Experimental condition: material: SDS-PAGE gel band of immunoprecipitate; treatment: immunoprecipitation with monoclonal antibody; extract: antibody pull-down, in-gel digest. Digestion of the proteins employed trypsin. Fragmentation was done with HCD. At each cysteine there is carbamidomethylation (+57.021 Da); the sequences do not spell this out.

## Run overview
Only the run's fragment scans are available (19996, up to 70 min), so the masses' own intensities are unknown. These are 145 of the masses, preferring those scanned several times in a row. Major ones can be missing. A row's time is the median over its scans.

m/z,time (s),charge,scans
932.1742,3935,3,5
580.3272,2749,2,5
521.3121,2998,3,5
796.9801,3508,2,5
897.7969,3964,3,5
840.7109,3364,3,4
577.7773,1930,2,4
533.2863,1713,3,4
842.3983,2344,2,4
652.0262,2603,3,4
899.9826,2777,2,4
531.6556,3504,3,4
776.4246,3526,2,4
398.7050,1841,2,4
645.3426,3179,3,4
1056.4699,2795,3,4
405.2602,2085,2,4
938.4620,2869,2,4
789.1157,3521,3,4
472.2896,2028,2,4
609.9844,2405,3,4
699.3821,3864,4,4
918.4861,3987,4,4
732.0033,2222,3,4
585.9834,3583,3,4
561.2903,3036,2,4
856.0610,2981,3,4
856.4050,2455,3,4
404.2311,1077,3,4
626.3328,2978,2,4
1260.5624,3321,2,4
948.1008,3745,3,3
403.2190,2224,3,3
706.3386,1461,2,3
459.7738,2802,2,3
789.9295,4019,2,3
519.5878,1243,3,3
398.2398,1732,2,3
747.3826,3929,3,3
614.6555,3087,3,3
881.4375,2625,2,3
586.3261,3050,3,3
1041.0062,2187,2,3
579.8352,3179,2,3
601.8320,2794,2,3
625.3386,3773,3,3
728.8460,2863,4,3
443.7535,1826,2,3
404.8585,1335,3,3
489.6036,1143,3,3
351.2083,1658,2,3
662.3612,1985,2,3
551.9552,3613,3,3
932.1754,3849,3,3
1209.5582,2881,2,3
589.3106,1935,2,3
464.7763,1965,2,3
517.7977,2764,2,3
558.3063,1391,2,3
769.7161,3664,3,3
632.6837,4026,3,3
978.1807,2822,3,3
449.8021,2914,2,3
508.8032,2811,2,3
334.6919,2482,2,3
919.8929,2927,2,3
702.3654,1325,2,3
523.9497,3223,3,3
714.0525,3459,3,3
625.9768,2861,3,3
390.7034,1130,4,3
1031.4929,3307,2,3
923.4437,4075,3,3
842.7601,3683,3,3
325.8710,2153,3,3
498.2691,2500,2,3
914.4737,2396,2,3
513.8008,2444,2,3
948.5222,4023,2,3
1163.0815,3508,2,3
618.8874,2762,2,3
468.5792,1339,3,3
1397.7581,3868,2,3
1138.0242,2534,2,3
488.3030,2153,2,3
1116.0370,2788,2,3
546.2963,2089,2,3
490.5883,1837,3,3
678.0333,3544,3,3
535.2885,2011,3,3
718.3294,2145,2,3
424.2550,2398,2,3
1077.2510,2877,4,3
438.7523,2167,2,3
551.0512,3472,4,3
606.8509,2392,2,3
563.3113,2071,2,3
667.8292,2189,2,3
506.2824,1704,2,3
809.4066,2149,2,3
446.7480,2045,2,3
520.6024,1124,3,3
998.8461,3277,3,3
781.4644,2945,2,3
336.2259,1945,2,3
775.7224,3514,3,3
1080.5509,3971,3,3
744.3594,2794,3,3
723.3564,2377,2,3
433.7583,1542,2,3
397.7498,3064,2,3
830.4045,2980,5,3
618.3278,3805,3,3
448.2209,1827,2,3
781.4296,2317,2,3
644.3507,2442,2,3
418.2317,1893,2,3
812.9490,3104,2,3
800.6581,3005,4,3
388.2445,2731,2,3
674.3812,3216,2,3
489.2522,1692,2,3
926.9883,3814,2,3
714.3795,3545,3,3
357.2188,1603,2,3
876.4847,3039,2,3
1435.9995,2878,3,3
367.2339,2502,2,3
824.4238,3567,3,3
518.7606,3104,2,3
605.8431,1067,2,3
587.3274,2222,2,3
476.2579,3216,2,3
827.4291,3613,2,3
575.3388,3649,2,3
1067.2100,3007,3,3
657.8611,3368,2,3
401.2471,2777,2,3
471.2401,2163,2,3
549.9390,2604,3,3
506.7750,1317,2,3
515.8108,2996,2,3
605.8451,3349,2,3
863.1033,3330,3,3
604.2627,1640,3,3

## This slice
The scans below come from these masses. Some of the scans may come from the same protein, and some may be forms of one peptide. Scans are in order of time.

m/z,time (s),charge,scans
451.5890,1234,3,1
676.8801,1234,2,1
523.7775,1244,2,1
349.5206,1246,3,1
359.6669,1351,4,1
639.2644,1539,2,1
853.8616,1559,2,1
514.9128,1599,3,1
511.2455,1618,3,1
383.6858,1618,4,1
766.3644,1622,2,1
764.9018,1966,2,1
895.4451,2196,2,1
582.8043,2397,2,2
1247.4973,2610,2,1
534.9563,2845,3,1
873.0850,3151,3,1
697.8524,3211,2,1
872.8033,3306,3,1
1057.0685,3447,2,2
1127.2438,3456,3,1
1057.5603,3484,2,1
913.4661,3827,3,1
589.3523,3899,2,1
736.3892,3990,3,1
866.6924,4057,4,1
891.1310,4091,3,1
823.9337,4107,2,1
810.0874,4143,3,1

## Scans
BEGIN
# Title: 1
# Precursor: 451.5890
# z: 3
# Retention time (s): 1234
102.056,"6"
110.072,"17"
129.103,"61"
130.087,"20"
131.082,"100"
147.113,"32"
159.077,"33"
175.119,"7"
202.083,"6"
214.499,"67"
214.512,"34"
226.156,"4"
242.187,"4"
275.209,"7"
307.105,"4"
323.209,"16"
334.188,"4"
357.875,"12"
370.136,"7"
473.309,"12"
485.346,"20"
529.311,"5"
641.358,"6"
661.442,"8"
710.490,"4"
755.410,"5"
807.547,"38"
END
Matched peaks:
147.113,y1 +K
275.209,y2 +K
485.346,y4 +PL
710.490,y6 +PK
807.547,y7 +P
159.077,b2 +SA
129.103,y1-H2O
130.087,y1-NH3
131.082,a2
202.083,internal SN
226.156,internal PK
242.187,internal LK
323.209,internal PPK
661.442,internal PPKPLK
102.056,immonium E
Interpretation: SAEGSNPPKPLKK
Match confidence: 0.99

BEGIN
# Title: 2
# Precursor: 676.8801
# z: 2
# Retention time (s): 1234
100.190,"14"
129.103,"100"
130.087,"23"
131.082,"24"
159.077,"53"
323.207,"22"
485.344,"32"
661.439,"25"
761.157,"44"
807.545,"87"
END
The same neutral mass as scan 1, in a different charge state and at about the same time. The peaks in common include that scan's b2, y4 and y7.
Matched peaks:
485.344,y4
807.545,y7 +PPK
159.077,b2 +SA
129.103,y1-H2O
130.087,y1-NH3
131.082,a2
323.207,internal PPK
661.439,internal PPKPLK
Interpretation: SAEGSNPPKPLKK
Match confidence: 0.90

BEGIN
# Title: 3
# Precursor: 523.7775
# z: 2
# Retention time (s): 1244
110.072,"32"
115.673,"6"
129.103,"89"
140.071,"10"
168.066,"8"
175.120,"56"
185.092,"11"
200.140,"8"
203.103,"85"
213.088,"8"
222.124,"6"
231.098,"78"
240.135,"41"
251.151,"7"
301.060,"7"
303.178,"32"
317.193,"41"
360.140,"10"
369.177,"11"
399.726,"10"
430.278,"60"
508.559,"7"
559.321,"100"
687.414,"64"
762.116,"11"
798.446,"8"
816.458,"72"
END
Matched peaks:
175.120,y1 +R
317.193,y3 +AA
430.278,y4 +I
559.321,y5 +E
687.414,y6 +K
816.458,y7 +E
231.098,b2 +TE
360.140,b3 +E
798.446,y7-H2O
399.726,y7-H2O^2+
213.088,b2-H2O
203.103,a2
Interpretation: TEEKEIAAR
Match confidence: 0.99

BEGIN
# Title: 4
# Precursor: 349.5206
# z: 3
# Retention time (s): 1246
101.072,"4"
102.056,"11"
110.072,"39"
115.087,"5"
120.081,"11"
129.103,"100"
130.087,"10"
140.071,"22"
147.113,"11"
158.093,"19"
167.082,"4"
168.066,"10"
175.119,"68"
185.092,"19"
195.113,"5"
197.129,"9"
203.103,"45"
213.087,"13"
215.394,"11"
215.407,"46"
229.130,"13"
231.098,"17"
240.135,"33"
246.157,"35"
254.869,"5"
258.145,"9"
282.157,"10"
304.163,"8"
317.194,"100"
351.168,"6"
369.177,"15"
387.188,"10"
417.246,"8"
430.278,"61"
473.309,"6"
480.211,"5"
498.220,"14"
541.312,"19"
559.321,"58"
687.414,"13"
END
Same neutral mass as scan 3, in a different charge state and at about the same time. Shared peaks include that scan's b2, y1, y3, y4, y5 and y6.
Matched peaks:
175.119,y1 +R
246.157,y2 +A
317.194,y3 +A
430.278,y4 +I
559.321,y5 +E
687.414,y6 +K
231.098,b2 +TE
158.093,y1-NH3
229.130,y2-NH3
541.312,y5-H2O
213.087,b2-H2O
203.103,a2
240.135,internal EK-H2O
258.145,internal EK
369.177,internal EEK-H2O
387.188,internal EEK
102.056,immonium E
Interpretation: TEEKEIAAR
Match confidence: 0.99

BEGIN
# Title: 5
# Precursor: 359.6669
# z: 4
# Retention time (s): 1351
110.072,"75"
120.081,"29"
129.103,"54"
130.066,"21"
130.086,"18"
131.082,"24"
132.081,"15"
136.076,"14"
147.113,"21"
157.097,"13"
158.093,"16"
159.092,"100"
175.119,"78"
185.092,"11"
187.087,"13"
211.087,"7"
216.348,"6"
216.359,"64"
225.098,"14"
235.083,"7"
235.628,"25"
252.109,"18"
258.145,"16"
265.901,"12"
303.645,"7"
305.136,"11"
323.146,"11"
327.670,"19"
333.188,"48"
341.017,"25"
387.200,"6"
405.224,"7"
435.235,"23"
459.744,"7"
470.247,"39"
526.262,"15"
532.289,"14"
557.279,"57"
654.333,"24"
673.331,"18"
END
Matched peaks:
175.119,y1 +R
333.188,y3 +GT
470.247,y4 +H
235.628,y4^2+
557.279,y5 +S
654.333,y6 +P
327.670,y6^2+
323.146,b3 +ANH
305.136,b3-H2O
158.093,a2
157.097,internal PS-CO
185.092,internal PS
225.098,internal SH
252.109,internal NH
110.072,immonium H
159.092,immonium W
Interpretation: ANHEGSWPSHGTR
Match confidence: 0.99

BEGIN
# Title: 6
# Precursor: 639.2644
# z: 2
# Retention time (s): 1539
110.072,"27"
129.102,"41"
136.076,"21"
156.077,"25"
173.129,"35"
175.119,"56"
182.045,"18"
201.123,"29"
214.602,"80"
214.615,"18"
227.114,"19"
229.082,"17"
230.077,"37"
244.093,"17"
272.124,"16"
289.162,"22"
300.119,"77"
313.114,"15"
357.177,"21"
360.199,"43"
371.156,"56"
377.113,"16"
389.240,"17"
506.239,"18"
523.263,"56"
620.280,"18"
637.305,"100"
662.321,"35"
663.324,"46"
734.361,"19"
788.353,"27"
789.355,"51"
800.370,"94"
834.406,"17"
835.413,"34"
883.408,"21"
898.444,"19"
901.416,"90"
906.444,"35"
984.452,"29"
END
Matched peaks:
175.119,y1 +R
289.162,y2 +N
360.199,y3 +A
523.263,y4 +Y
637.305,y5 +N
800.370,y6 +Y
901.416,y7 +T
230.077,b2 +ND
377.113,b3 +M(+15.99)
506.239,y4-NH3
620.280,y5-NH3
883.408,y7-H2O
984.452,y8-CH4SO
313.114,b3-CH4SO
136.076,immonium Y
Interpretation: NDM(+15.99)TYNYANR
Match confidence: 0.99

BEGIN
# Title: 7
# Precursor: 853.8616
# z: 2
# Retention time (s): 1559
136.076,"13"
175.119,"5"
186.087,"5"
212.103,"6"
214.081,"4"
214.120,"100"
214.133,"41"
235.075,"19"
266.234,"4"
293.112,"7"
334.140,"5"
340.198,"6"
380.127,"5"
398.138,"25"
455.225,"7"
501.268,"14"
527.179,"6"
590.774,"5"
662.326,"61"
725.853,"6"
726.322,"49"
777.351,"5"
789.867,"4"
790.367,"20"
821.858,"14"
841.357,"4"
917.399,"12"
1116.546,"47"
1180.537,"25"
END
Matched peaks:
175.119,y1 +R
726.322,y6
841.357,y7 +D
1180.537,y10 +PNK
590.774,y10^2+
235.075,b2 +M(+15.99)S
398.138,b3 +Y
527.179,b4 +E
662.326,y6-CH4SO
777.351,y7-CH4SO
1116.546,y10-CH4SO
334.140,b3-CH4SO
380.127,b3-H2O
917.399,b8-CH4SO
821.858,parent-CH4SO^2+
340.198,internal PNK
455.225,internal PNKD
136.076,immonium Y
Interpretation: M(+15.99)SYEPNKDPYGSM(+15.99)R
Match confidence: 0.90

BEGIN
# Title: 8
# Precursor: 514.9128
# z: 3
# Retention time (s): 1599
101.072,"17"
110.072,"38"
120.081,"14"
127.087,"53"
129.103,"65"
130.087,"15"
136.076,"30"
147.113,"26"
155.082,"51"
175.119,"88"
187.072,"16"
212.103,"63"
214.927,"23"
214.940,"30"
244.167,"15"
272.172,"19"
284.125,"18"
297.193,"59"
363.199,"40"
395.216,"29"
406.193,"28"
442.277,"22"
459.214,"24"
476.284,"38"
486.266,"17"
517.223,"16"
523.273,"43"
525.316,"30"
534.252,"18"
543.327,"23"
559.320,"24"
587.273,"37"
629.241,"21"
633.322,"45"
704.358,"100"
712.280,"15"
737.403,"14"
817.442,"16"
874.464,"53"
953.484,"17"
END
Matched peaks:
175.119,y1 +R
363.199,y3 +ST
476.284,y4 +L
442.277,b4
543.327,b5 +T
559.320,y5-CH4SO
127.087,b2-NH3^2+
525.316,b5-H2O
Interpretation: RITATM(+15.99)DDM(+15.99)LSTR
Match confidence: 0.90
Probably co-isolated: GPGLAVQSGDK, charge 2, m/z 514.77; its peaks: y1 147.113, b2 155.082, b3 212.103, y4 406.193, y5 534.252, y6 633.322, y7 704.358, y8 817.442, y9 874.464

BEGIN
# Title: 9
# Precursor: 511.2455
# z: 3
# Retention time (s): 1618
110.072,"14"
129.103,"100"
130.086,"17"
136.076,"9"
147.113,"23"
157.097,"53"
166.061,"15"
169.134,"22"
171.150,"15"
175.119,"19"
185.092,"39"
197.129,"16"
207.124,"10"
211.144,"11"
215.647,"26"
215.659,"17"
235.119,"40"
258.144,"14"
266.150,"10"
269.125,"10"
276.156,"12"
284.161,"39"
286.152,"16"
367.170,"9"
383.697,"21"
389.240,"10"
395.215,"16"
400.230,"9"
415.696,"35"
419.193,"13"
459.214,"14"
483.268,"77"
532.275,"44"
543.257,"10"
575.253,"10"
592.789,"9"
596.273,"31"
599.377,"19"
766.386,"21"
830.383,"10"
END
Matched peaks:
175.119,y1 +R
459.214,y3 +HM(+15.99)
596.273,y4 +H
367.170,y5^2+ +H
830.383,y6 +P
415.696,y6^2+
575.253,y9^2+ +GFD
185.092,b2 +SP
284.161,b3 +V
395.215,y3-CH4SO
532.275,y4-CH4SO
766.386,y6-CH4SO
383.697,y6-CH4SO^2+
543.257,y9-CH4SO^2+
266.150,b3-H2O
157.097,a2
419.193,internal VGFD
110.072,immonium H
Interpretation: SPVVGFDPHHHM(+15.99)R
Match confidence: 0.99

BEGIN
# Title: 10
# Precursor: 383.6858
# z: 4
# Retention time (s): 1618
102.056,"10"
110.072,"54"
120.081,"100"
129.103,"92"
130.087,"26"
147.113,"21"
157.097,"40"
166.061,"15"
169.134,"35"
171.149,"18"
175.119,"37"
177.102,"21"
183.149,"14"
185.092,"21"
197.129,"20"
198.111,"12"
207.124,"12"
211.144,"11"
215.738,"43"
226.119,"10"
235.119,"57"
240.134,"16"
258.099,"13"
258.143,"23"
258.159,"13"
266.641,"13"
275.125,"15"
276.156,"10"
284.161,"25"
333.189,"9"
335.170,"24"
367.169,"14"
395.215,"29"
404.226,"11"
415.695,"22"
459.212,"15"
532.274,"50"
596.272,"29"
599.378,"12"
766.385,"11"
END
Same neutral mass as scan 9, at another charge and at about the same time. Shared peaks include that scan's b2, b3, y1, y3, y4, y5^2+ and y6^2+.
Matched peaks:
175.119,y1 +R
459.212,y3 +HM(+15.99)
596.272,y4 +H
367.169,y5^2+ +H
415.695,y6^2+ +P
185.092,b2 +SP
284.161,b3 +V
395.215,y3-CH4SO
532.274,y4-CH4SO
335.170,y5-CH4SO^2+
766.385,y6-CH4SO
157.097,a2
110.072,immonium H
120.081,immonium F
Interpretation: SPVVGFDPHHHM(+15.99)R
Match confidence: 0.99

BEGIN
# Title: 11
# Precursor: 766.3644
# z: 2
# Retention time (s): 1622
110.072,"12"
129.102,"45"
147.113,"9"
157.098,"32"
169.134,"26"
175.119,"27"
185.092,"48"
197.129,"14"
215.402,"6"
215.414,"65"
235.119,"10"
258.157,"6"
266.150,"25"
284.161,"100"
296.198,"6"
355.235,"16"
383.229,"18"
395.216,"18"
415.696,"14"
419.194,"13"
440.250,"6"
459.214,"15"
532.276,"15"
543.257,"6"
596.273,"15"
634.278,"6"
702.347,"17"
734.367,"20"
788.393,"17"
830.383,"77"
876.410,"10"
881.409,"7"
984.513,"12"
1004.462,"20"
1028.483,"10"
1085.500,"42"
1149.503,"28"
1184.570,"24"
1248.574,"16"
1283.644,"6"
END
The same neutral mass as scan 10, at another charge and at about the same time. Recurring here: that scan's b2, b3, y1, y3, y4 and y6^2+.
Matched peaks:
175.119,y1 +R
459.214,y3 +HM(+15.99)
596.273,y4 +H
830.383,y6 +PH
415.696,y6^2+
1149.503,y9 +GFD
1248.574,y10 +V
185.092,b2 +SP
284.161,b3 +V
383.229,b4 +V
440.250,b5 +G
702.347,b7 +FD
258.157,y2-CH4SO
395.216,y3-CH4SO
532.276,y4-CH4SO
881.409,y7-CH4SO
1028.483,y8-CH4SO
1085.500,y9-CH4SO
1184.570,y10-CH4SO
1283.644,y11-CH4SO
266.150,b3-H2O
157.098,a2
355.235,a4
734.367,parent-CH4SO^2+
169.134,internal PV-CO
197.129,internal PV
235.119,internal PH
296.198,internal PVV
419.194,internal VGFD
110.072,immonium H
Interpretation: SPVVGFDPHHHM(+15.99)R
Match confidence: 0.99

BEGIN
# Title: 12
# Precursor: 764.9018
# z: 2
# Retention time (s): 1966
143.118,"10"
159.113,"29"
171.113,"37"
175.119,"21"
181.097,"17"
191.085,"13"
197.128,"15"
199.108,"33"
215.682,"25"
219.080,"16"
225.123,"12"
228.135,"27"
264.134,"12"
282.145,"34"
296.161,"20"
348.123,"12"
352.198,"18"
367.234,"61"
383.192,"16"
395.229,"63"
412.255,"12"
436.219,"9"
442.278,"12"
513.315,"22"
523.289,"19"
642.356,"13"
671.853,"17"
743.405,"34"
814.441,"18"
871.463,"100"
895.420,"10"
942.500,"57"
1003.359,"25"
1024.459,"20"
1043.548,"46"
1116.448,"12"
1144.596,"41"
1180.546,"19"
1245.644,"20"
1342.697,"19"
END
Matched peaks:
175.119,y1 +R
442.278,y4 +GPL
513.315,y5 +A
642.356,y6 +E
743.405,y7 +T
814.441,y8 +A
871.463,y9 +G
942.500,y10 +A
1043.548,y11 +T
1144.596,y12 +T
1245.644,y13 +T
1342.697,y14 +P
671.853,y14^2+
159.113,a2
171.113,internal PT-CO
181.097,internal PT-H2O
197.128,internal VP
199.108,internal PT
Interpretation: SVPTTTAGATEAGPLR
Match confidence: 0.99

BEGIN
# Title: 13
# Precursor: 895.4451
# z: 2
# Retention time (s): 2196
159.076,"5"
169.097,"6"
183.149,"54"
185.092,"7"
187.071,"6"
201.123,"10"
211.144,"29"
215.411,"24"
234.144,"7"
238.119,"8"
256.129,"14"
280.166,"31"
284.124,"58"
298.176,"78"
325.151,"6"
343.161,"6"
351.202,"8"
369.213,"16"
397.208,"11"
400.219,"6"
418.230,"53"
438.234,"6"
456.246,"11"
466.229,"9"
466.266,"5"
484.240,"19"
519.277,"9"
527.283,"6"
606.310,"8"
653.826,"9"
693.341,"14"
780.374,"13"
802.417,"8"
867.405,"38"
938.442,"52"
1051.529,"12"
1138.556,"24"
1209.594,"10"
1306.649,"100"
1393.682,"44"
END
Matched peaks:
234.144,y2 +SK
418.230,y4 +PS
519.277,y5 +T
606.310,y6 +S
693.341,y7 +S
780.374,y8 +S
867.405,y9 +S
938.442,y10 +A
1051.529,y11 +I
1138.556,y12 +S
1209.594,y13 +A
1306.649,y14 +P
653.826,y14^2+
1393.682,y15 +S
802.417,y17^2+ +PI
187.071,b2 +DA
284.124,b3 +P
397.208,b4 +I
484.240,b5 +S
400.219,y4-H2O
466.229,b5-H2O
159.076,a2
256.129,a3
369.213,a4
456.246,a5
169.097,internal AP
183.149,internal PI-CO
185.092,internal SP
201.123,internal IS
211.144,internal PI
280.166,internal PIS-H2O
298.176,internal PIS
343.161,internal SPAS
466.266,internal PISPA
527.283,internal PASIAS
Interpretation: DAPISPASIASSSSTPSSK
Match confidence: 0.99

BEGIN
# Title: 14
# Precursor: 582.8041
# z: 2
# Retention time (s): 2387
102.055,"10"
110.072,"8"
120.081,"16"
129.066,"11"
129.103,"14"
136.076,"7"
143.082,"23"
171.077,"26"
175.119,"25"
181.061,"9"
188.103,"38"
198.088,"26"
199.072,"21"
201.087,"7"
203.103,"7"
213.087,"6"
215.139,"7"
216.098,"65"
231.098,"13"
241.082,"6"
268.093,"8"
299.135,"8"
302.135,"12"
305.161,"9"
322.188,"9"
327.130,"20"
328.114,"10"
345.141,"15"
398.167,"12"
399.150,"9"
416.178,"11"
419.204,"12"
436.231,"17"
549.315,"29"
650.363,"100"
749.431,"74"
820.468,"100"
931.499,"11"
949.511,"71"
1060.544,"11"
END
Matched peaks:
175.119,y1 +R
322.188,y2 +F
436.231,y3 +N
549.315,y4 +L
650.363,y5 +T
749.431,y6 +V
820.468,y7 +A
949.511,y8 +E
216.098,b2 +NT
345.141,b3 +E
416.178,b4 +A
305.161,y2-NH3
419.204,y3-NH3
931.499,y8-H2O
198.088,b2-H2O
199.072,b2-NH3
327.130,b3-H2O
328.114,b3-NH3
398.167,b4-H2O
399.150,b4-NH3
188.103,a2
201.087,internal EA
203.103,internal TE-CO
213.087,internal TE-H2O
215.139,internal TL
231.098,internal TE
302.135,internal TEA
102.055,immonium E
120.081,immonium F
Interpretation: NTEAVTLNFR
Match confidence: 0.99

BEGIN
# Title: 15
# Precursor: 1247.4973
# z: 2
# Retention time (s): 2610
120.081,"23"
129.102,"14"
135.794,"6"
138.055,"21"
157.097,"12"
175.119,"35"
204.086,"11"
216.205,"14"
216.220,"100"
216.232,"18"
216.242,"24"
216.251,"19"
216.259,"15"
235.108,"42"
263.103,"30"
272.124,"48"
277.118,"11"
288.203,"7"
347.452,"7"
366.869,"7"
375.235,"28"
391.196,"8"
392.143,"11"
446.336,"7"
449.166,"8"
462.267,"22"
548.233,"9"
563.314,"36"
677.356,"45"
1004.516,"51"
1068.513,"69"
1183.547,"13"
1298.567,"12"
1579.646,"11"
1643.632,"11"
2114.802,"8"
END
Matched peaks:
175.119,y1 +R
288.203,y2 +L
375.235,y3 +S
462.267,y4 +S
563.314,y5 +T
677.356,y6 +N
1068.513,y9 +PFM(+15.99)
1183.547,y10 +D
1298.567,y11 +D
157.097,b2 +GV
272.124,b3 +D
548.233,b5 +FE
1004.516,y9-CH4SO
1579.646,y14-CH4SO
129.102,a2
235.108,internal DF-CO
263.103,internal DF
277.118,internal FE
392.143,internal DFE
120.081,immonium F
Interpretation: GVDFESSEDDDDDPFM(+15.99)NTSSLR
Match confidence: 0.99

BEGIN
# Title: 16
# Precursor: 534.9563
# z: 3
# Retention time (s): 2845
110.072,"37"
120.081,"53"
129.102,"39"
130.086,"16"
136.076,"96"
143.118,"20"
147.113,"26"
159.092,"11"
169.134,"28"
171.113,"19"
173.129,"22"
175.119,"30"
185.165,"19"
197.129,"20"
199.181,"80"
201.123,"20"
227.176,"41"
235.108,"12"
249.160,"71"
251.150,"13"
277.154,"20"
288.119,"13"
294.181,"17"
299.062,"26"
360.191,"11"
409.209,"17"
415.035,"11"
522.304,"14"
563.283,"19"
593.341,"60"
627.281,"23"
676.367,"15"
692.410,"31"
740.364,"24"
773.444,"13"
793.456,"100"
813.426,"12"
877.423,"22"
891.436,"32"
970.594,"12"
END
Matched peaks:
147.113,y1 +K
627.281,y5
740.364,y6 +L
877.423,y7 +H
227.176,b2 +IL
129.102,y1-H2O
130.086,y1-NH3
563.283,y5-CH4SO
676.367,y6-CH4SO
813.426,y7-CH4SO
199.181,a2
288.119,internal ATD
110.072,immonium H
120.081,immonium F
Interpretation: ILVATDIHLGFM(+15.99)EK
Match confidence: 0.90

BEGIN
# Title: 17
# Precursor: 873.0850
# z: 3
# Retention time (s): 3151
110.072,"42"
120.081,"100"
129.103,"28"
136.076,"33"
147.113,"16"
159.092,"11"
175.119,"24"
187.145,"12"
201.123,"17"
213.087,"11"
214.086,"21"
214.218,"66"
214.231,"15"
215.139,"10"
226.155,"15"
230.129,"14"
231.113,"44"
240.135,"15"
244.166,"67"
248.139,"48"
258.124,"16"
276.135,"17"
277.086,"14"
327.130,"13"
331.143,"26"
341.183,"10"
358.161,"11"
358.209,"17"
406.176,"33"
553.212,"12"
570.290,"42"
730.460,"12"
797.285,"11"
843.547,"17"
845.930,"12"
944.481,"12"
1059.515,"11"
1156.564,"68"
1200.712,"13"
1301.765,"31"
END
Matched peaks:
147.113,y1 +K
244.166,y2 +P
358.209,y3 +N
570.290,y5 +PD
944.481,y8 +IFN
1059.515,y9 +D
1156.564,y10 +P
845.930,y15^2+
276.135,b2 +QF
129.103,y1-H2O
226.155,y2-H2O
341.183,y3-NH3
258.124,b2-H2O
406.176,b3-NH3
553.212,b4-NH3
797.285,b6-NH3
248.139,a2
213.087,internal PD
277.086,internal M(+15.99)E
327.130,internal NPD
358.161,internal EDI
110.072,immonium H
120.081,immonium F
Interpretation: QFFM(+15.99)EDIVLANHPDIFNPDNPK
Match confidence: 0.90

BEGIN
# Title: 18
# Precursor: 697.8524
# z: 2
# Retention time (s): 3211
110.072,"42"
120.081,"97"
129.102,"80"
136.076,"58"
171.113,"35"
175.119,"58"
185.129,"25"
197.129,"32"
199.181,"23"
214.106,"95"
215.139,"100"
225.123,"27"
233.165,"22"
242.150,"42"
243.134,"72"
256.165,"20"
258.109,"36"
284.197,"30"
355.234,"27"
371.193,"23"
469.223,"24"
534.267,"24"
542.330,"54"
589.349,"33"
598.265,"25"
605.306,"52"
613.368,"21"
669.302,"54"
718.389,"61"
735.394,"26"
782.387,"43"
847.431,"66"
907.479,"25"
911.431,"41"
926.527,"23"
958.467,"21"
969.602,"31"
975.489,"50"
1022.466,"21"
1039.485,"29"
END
Matched peaks:
175.119,y1 +R
469.223,y3 +FM(+15.99)
598.265,y4 +E
669.302,y5 +A
782.387,y6 +L
911.431,y7 +E
1039.485,y8 +Q
243.134,b2 +EL
534.267,y4-CH4SO
605.306,y5-CH4SO
718.389,y6-CH4SO
847.431,y7-CH4SO
975.489,y8-CH4SO
1022.466,y8-NH3
225.123,b2-H2O
215.139,a2
355.234,internal LLQ
371.193,internal LQE
120.081,immonium F
Interpretation: ELLQELAEFM(+15.99)R
Match confidence: 0.99

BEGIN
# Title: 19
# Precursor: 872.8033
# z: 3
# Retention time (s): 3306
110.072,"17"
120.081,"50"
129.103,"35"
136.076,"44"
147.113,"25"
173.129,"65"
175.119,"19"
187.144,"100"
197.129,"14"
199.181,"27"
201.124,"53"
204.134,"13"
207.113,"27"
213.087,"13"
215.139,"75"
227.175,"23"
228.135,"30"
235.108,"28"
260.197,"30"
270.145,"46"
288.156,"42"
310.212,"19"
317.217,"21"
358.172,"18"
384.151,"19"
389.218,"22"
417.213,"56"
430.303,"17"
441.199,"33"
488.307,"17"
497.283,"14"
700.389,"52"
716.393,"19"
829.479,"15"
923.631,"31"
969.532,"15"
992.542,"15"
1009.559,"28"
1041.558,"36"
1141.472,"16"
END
Matched peaks:
147.113,y1 +K
204.134,y2 +G
317.217,y3 +L
430.303,y4 +I
923.631,y9
1041.558,y19^2+
201.124,b2 +SL
288.156,b3 +S
129.103,y1-H2O
1009.559,y19-CH4SO^2+
270.145,b3-H2O
417.213,b4-H2O
173.129,a2
384.151,internal PGND
110.072,immonium H
120.081,immonium F
Interpretation: SLSFVPGNDFEM(+15.99)SKHPGLLLILGK picked at isotope +1
Match confidence: 0.80
Lower-ranked matches: SLSFVP(+15.99)GNDFEMSKHPGLLLILGK picked at isotope +1 (confidence 0.05)

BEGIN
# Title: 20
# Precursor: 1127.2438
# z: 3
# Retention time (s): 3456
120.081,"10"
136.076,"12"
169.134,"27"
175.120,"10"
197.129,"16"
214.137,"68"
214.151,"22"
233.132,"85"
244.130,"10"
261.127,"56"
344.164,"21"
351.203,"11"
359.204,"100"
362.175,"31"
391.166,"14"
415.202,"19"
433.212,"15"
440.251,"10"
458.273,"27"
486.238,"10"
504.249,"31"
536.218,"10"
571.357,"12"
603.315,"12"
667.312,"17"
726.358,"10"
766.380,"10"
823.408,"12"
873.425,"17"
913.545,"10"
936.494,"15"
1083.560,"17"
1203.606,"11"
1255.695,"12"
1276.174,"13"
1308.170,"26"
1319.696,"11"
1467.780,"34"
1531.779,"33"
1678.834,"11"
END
Matched peaks:
175.120,y1 +R
359.204,y3 +PS
458.273,y4 +V
571.357,y5 +L
913.545,y8 +TQL
1319.696,y12
1531.779,y14 +PD
1678.834,y15 +F
261.127,b2 +M(+15.99)I
362.175,b3 +T
433.212,b4 +A
504.249,b5 +A
667.312,b6 +Y
766.380,b7 +V
1255.695,y12-CH4SO
1467.780,y14-CH4SO
197.129,b2-CH4SO
344.164,b3-H2O
415.202,b4-H2O
440.251,b5-CH4SO
486.238,b5-H2O
603.315,b6-CH4SO
233.132,a2
244.130,internal TAA
726.358,internal PTYHNL
120.081,immonium F
136.076,immonium Y
Interpretation: M(+15.99)ITAAYVPLPTYHNLFPDSM(+15.99)TATQLLVPSR
Match confidence: 0.90

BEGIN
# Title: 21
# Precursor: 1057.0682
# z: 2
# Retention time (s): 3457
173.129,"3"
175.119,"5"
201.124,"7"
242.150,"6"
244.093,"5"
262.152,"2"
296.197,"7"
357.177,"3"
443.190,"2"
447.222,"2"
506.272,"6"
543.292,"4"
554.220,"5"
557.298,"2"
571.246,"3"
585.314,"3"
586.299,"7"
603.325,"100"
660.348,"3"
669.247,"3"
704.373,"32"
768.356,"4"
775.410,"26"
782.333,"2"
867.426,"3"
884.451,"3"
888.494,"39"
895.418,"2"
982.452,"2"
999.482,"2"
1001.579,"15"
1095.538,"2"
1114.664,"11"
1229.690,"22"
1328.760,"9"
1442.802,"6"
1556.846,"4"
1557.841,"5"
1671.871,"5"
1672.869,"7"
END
Matched peaks:
175.119,y1 +R
262.152,y2 +S
506.272,y4 +PF
603.325,y5 +P
704.373,y6 +T
775.410,y7 +A
888.494,y8 +L
1001.579,y9 +I
1114.664,y10 +L
1229.690,y11 +D
1328.760,y12 +V
1442.802,y13 +N
1556.846,y14 +N
1671.871,y15 +D
201.124,b2 +LS
557.298,b5 +IQD
884.451,b8 +NNV
999.482,b9 +D
585.314,y5-H2O
586.299,y5-NH3
296.197,b3-H2O
768.356,b7-NH3
867.426,b8-NH3
982.452,b9-NH3
1095.538,b10-NH3
173.129,a2
242.150,internal IQ
244.093,internal QD
357.177,internal IQD
443.190,internal DNNV
1557.841,y14 isotope
1672.869,y15 isotope
Interpretation: LSIQDNNVDLILATPPFSR
Match confidence: 0.99

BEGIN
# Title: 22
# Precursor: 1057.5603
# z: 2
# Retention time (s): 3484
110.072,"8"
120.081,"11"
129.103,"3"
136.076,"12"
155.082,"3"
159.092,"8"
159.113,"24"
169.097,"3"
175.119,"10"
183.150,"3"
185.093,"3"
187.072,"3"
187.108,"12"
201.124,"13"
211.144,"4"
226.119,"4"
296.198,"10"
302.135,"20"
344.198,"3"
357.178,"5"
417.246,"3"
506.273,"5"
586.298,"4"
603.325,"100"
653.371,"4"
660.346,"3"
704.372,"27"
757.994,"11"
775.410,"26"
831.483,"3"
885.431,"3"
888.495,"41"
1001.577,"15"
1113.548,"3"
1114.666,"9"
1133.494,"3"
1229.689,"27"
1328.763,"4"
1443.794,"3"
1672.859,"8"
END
Relative to scan 21, the neutral mass is about 0.98 Da heavier. Recurring here: that scan's y5, y6, y7, y8, y9, y10, y11 and y12. Shifted by that mass: scan 21's b8 to 885.431, y13 to 1443.794, y15 to 1672.859.
Matched peaks:
175.119,y1 +R
506.273,y4 +PFS
603.325,y5 +P
704.372,y6 +T
775.410,y7 +A
888.495,y8 +L
1001.577,y9 +I
1114.666,y10 +L
1229.689,y11 +D
1328.763,y12 +V
1443.794,y13 +N(+0.98)
1672.859,y15 +DN
201.124,b2 +LS
885.431,b8
1113.548,b10 +DL
586.298,y5-NH3
296.198,b3-H2O
357.178,internal IQD
120.081,immonium F
Interpretation: LSIQDNN(+0.98)VDLILATPPFSR
Match confidence: 0.85
Lower-ranked matches: LSIQDN(+0.98)NVDLILATPPFSR (confidence 0.15)

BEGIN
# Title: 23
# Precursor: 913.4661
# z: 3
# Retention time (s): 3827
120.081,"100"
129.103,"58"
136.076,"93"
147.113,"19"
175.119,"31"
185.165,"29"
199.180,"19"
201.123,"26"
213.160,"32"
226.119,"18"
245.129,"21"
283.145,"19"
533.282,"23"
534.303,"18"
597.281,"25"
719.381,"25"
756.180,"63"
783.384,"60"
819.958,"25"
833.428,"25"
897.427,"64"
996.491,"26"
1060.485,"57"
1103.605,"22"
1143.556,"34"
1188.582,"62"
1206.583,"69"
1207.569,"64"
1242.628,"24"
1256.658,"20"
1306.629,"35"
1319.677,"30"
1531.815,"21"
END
Matched peaks:
175.119,y1 +R
597.281,y4 +FM(+15.99)Q
783.384,y6 +SV
897.427,y7 +N
1060.485,y8 +Y
1207.569,y9 +F
1306.629,y10 +V
213.160,b2 +VL
1206.583,b10
1319.677,b11 +I
1531.815,b13 +IV
533.282,y4-CH4SO
719.381,y6-CH4SO
833.428,y7-CH4SO
996.491,y8-CH4SO
1143.556,y9-CH4SO
1242.628,y10-CH4SO
1188.582,b10-H2O
185.165,a2
201.123,internal SI
120.081,immonium F
136.076,immonium Y
Interpretation: VLIKEEEYDSIIVFYNSVFM(+15.99)QR
Match confidence: 0.90

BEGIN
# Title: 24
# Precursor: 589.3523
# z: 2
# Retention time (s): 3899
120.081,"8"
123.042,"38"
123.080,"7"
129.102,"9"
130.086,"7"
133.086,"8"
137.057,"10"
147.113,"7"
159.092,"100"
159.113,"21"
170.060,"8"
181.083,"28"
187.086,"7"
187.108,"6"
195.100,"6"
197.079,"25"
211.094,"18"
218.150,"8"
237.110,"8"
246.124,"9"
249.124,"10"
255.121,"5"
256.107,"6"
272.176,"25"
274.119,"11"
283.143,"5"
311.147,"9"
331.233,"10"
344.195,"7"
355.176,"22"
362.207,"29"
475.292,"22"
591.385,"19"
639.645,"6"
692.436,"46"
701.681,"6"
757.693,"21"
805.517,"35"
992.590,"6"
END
Matched peaks:
147.113,y1 +K
218.150,y2 +A
331.233,y3 +L
591.385,y5 +FL
692.436,y6 +T
805.517,y7 +I
187.108,b2 +VS
129.102,y1-H2O
130.086,y1-NH3
355.176,b3-H2O
159.113,a2
246.124,internal SW-CO
249.124,internal TF
256.107,internal SW-H2O
274.119,internal SW
344.195,internal ITF-H2O
362.207,internal ITF
475.292,internal ITFL
120.081,immonium F
159.092,immonium W
Interpretation: VSWITFLLAK
Match confidence: 0.99

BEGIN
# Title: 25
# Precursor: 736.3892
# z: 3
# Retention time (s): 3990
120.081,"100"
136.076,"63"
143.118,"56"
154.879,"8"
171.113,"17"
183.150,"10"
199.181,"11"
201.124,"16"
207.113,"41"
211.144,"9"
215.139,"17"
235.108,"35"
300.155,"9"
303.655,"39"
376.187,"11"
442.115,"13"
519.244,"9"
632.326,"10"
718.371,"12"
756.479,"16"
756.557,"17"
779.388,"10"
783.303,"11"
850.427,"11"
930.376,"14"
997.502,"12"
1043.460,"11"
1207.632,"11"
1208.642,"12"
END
Matched peaks:
519.244,y4
632.326,y5 +L
779.388,y6 +F
850.427,y7 +A
997.502,y8 +F
1207.632,y10 +PL
235.108,b2 +YA
207.113,a2
183.150,internal PL-CO
201.124,internal SL
211.144,internal PL
120.081,immonium F
136.076,immonium Y
1208.642,y10 isotope
Interpretation: YAFPLAHSLPLFAFLNEEK
Match confidence: 0.90

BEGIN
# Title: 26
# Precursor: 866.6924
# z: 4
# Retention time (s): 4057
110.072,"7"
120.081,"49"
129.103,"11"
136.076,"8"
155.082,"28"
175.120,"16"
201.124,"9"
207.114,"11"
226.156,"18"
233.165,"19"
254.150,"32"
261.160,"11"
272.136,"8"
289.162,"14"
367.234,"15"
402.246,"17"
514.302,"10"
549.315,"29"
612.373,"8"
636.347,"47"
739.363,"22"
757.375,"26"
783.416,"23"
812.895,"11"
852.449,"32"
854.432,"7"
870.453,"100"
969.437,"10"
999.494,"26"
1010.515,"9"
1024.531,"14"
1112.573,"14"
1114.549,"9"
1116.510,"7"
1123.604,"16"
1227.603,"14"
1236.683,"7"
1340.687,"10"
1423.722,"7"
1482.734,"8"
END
Matched peaks:
175.120,y1 +R
289.162,y2 +N
402.246,y3 +L
549.315,y4 +F
636.347,y5 +S
783.416,y6 +F
999.494,y8 +ES
1112.573,y9 +I
1227.603,y10 +D
1340.687,y11 +L
812.895,y13^2+ +HM(+15.99)
1114.549,y18^2+
757.375,b7
870.453,b8 +I
1024.531,b10 +PG
1123.604,b11 +V
1236.683,b12 +L
272.136,y2-NH3
1423.722,y12-CH4SO
739.363,b7-H2O
852.449,b8-H2O
155.082,internal PG
233.165,internal LF-CO
254.150,internal PGV
261.160,internal LF
367.234,internal IPGV
514.302,internal PGVLF
110.072,immonium H
120.081,immonium F
Interpretation: EEGKAEIIPGVLFIDEVHM(+15.99)LDIESFSFLNR
Match confidence: 0.98

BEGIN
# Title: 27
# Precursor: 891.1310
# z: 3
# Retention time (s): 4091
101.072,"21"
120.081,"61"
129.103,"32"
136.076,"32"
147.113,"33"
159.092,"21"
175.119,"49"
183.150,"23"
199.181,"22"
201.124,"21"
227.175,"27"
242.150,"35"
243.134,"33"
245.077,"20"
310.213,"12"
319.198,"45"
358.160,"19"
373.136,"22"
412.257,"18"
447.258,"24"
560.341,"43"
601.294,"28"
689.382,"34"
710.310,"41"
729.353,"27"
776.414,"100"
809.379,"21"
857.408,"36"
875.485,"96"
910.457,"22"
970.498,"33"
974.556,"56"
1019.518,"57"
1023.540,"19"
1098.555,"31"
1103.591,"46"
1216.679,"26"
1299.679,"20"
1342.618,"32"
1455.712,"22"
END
Matched peaks:
147.113,y1 +K
319.198,y3 +TA
447.258,y4 +Q
560.341,y5 +L
689.382,y6 +E
776.414,y7 +S
875.485,y8 +V
974.556,y9 +V
1103.591,y10 +E
1216.679,y11 +L
601.294,b5
729.353,b6 +Q
857.408,b7 +Q
970.498,b8 +L
1098.555,b9 +Q
1342.618,b11 +DE
1455.712,b12 +L
129.103,y1-H2O
201.124,y2-NH3
199.181,internal LL-CO
227.175,internal LL
242.150,internal QL
243.134,internal LE
245.077,internal DE
358.160,internal DLE
373.136,internal QDE
101.072,immonium Q
Interpretation: SRDLEQQLQDELLEVVSELQTAK
Match confidence: 0.99

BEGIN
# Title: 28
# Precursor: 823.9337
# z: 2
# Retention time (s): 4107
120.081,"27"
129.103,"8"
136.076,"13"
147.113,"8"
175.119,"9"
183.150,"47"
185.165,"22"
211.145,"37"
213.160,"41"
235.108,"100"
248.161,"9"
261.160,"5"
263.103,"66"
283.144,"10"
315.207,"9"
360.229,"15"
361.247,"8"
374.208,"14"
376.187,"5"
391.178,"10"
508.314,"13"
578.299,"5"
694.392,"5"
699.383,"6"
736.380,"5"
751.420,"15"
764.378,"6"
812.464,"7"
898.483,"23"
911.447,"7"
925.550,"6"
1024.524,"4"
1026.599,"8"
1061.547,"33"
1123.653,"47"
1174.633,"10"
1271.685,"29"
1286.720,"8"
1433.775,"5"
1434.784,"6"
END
Matched peaks:
147.113,y1 +K
248.161,y2 +T
361.247,y3 +L
508.314,y4 +F
694.392,y5 +W
751.420,y6 +G
898.483,y7 +F
1061.547,y8 +Y
1174.633,y9 +L
1271.685,y10 +P
263.103,b2 +DF
376.187,b3 +L
129.103,y1-H2O
235.108,a2
183.150,internal LP-CO
211.145,internal LP
261.160,internal FL
374.208,internal PLY
391.178,internal FGW
578.299,internal PLYFG
764.378,internal PLYFGW
120.081,immonium F
136.076,immonium Y
Interpretation: DFLPLYFGWFLTK
Match confidence: 0.99
Probably co-isolated: VLFYPTLLYTLFR, charge 2, m/z 823.47; its peaks: y1 175.119, b2 213.160, b3 360.229, y5 699.383, y6 812.464, y7 925.550, y8 1026.599, y9 1123.653, y10 1286.720

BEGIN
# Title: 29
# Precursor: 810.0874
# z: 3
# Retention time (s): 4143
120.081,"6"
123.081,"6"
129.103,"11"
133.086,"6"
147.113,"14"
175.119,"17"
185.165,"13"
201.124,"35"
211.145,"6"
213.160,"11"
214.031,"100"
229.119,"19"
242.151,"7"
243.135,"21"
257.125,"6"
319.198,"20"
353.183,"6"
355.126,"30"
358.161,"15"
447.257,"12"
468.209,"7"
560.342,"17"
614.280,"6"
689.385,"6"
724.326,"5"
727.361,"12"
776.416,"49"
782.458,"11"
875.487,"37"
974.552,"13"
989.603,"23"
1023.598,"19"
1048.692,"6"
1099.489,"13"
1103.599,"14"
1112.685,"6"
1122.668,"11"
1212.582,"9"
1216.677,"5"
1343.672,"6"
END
Against scan 27, this peptide measures about 243.13 Da lighter. Shared peaks include scan 27's y4, y5, y6, y7, y8, y9, y10 and y11. Shifted by that mass: that scan's b5 to 358.161 (b3 here), b7 to 614.280 (b5 here), b8 to 727.361 (b6 here), b11 to 1099.489 (b9 here), b12 to 1212.582 (b10 here).
Matched peaks:
147.113,y1 +K
319.198,y3 +TA
447.257,y4 +Q
560.342,y5 +L
689.385,y6 +E
776.416,y7 +S
875.487,y8 +V
974.552,y9 +V
1103.599,y10 +E
1216.677,y11 +L
229.119,b2 +DL
358.161,b3 +E
614.280,b5 +QQ
727.361,b6 +L
1099.489,b9 +QDE
1212.582,b10 +L
129.103,y1-H2O
468.209,b4-H2O
201.124,a2
242.151,internal QL
243.135,internal LE
257.125,internal QQ
Interpretation: DLEQQLQDELLEVVSELQTAK
Match confidence: 0.99

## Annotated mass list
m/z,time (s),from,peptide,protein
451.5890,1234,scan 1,SAEGSNPPKPLKK,RB1
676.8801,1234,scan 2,SAEGSNPPKPLKK,RB1
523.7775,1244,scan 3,TEEKEIAAR,TLE4
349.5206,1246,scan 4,TEEKEIAAR,TLE4
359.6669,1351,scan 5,ANHEGSWPSHGTR,ARID1A
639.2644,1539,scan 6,NDM(+15.99)TYNYANR,ARID1A
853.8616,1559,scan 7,M(+15.99)SYEPNKDPYGSM(+15.99)R,ARID1A
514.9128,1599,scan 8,RITATM(+15.99)DDM(+15.99)LSTR,ARID1A
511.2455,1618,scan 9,SPVVGFDPHHHM(+15.99)R,TLE4
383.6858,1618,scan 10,SPVVGFDPHHHM(+15.99)R,TLE4
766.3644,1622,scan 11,SPVVGFDPHHHM(+15.99)R,TLE4
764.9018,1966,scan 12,SVPTTTAGATEAGPLR,ARHGAP4
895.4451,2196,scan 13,DAPISPASIASSSSTPSSK,TLE4
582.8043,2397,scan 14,NTEAVTLNFR,CPSF3
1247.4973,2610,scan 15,GVDFESSEDDDDDPFM(+15.99)NTSSLR,MRE11
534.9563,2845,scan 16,ILVATDIHLGFM(+15.99)EK,MRE11
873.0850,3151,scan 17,QFFM(+15.99)EDIVLANHPDIFNPDNPK,MRE11
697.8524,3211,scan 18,ELLQELAEFM(+15.99)R,ARHGAP4
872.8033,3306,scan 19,SLSFVPGNDFEM(+15.99)SKHPGLLLILGK picked at isotope +1 (site uncertain),ARID1A
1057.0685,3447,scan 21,LSIQDNNVDLILATPPFSR,ARID1A (or a close relative)
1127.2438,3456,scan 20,M(+15.99)ITAAYVPLPTYHNLFPDSM(+15.99)TATQLLVPSR,RBM39
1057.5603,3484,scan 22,LSIQDNN(+0.98)VDLILATPPFSR (site uncertain),ARID1A (or a close relative)
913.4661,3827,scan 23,VLIKEEEYDSIIVFYNSVFM(+15.99)QR,RB1
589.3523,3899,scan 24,VSWITFLLAK,RB1
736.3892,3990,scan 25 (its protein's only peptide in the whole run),YAFPLAHSLPLFAFLNEEK,MTM1 (rests on one peptide)
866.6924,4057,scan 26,EEGKAEIIPGVLFIDEVHM(+15.99)LDIESFSFLNR,RUVBL2
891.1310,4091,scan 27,SRDLEQQLQDELLEVVSELQTAK,ARHGAP4
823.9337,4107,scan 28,DFLPLYFGWFLTK,CNP
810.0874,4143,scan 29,DLEQQLQDELLEVVSELQTAK,ARHGAP4

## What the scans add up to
- Scans 1, 2, 23 and 24: 3 peptides of Retinoblastoma-associated protein (RB1, P06400, Homo sapiens). These scans cover residues 193-202, 742-763 and 862-874 of its 928 residues.
- Scans 3, 4, 9, 10, 11 and 13: 3 peptides of Transducin-like enhancer protein 4 (TLE4, Q04727, Homo sapiens). These scans cover residues 234-242, 288-306 and 419-431 of its 773 residues.
- Scans 5, 6, 7, 8, 19, 21 and 22: 6 peptides of AT-rich interactive domain-containing protein 1A (ARID1A, O14497, Homo sapiens). These scans cover residues 1224-1237, 1502-1511, 1539-1551, 1906-1918, 1990-2013 and 2125-2143 of its 2285 residues. 1 of the peptides could also come from a close relative.
- Scans 12, 18, 27 and 29: 4 peptides of Rho GTPase-activating protein 4 (ARHGAP4, P98171, Homo sapiens). These scans cover residues 44-54, 146-168 and 199-214 of its 946 residues.
- Scans 15, 16 and 17: 3 peptides of Double-strand break repair protein MRE11 (MRE11, P49959, Homo sapiens). These scans cover residues 15-28, 306-327 and 683-704 of its 708 residues.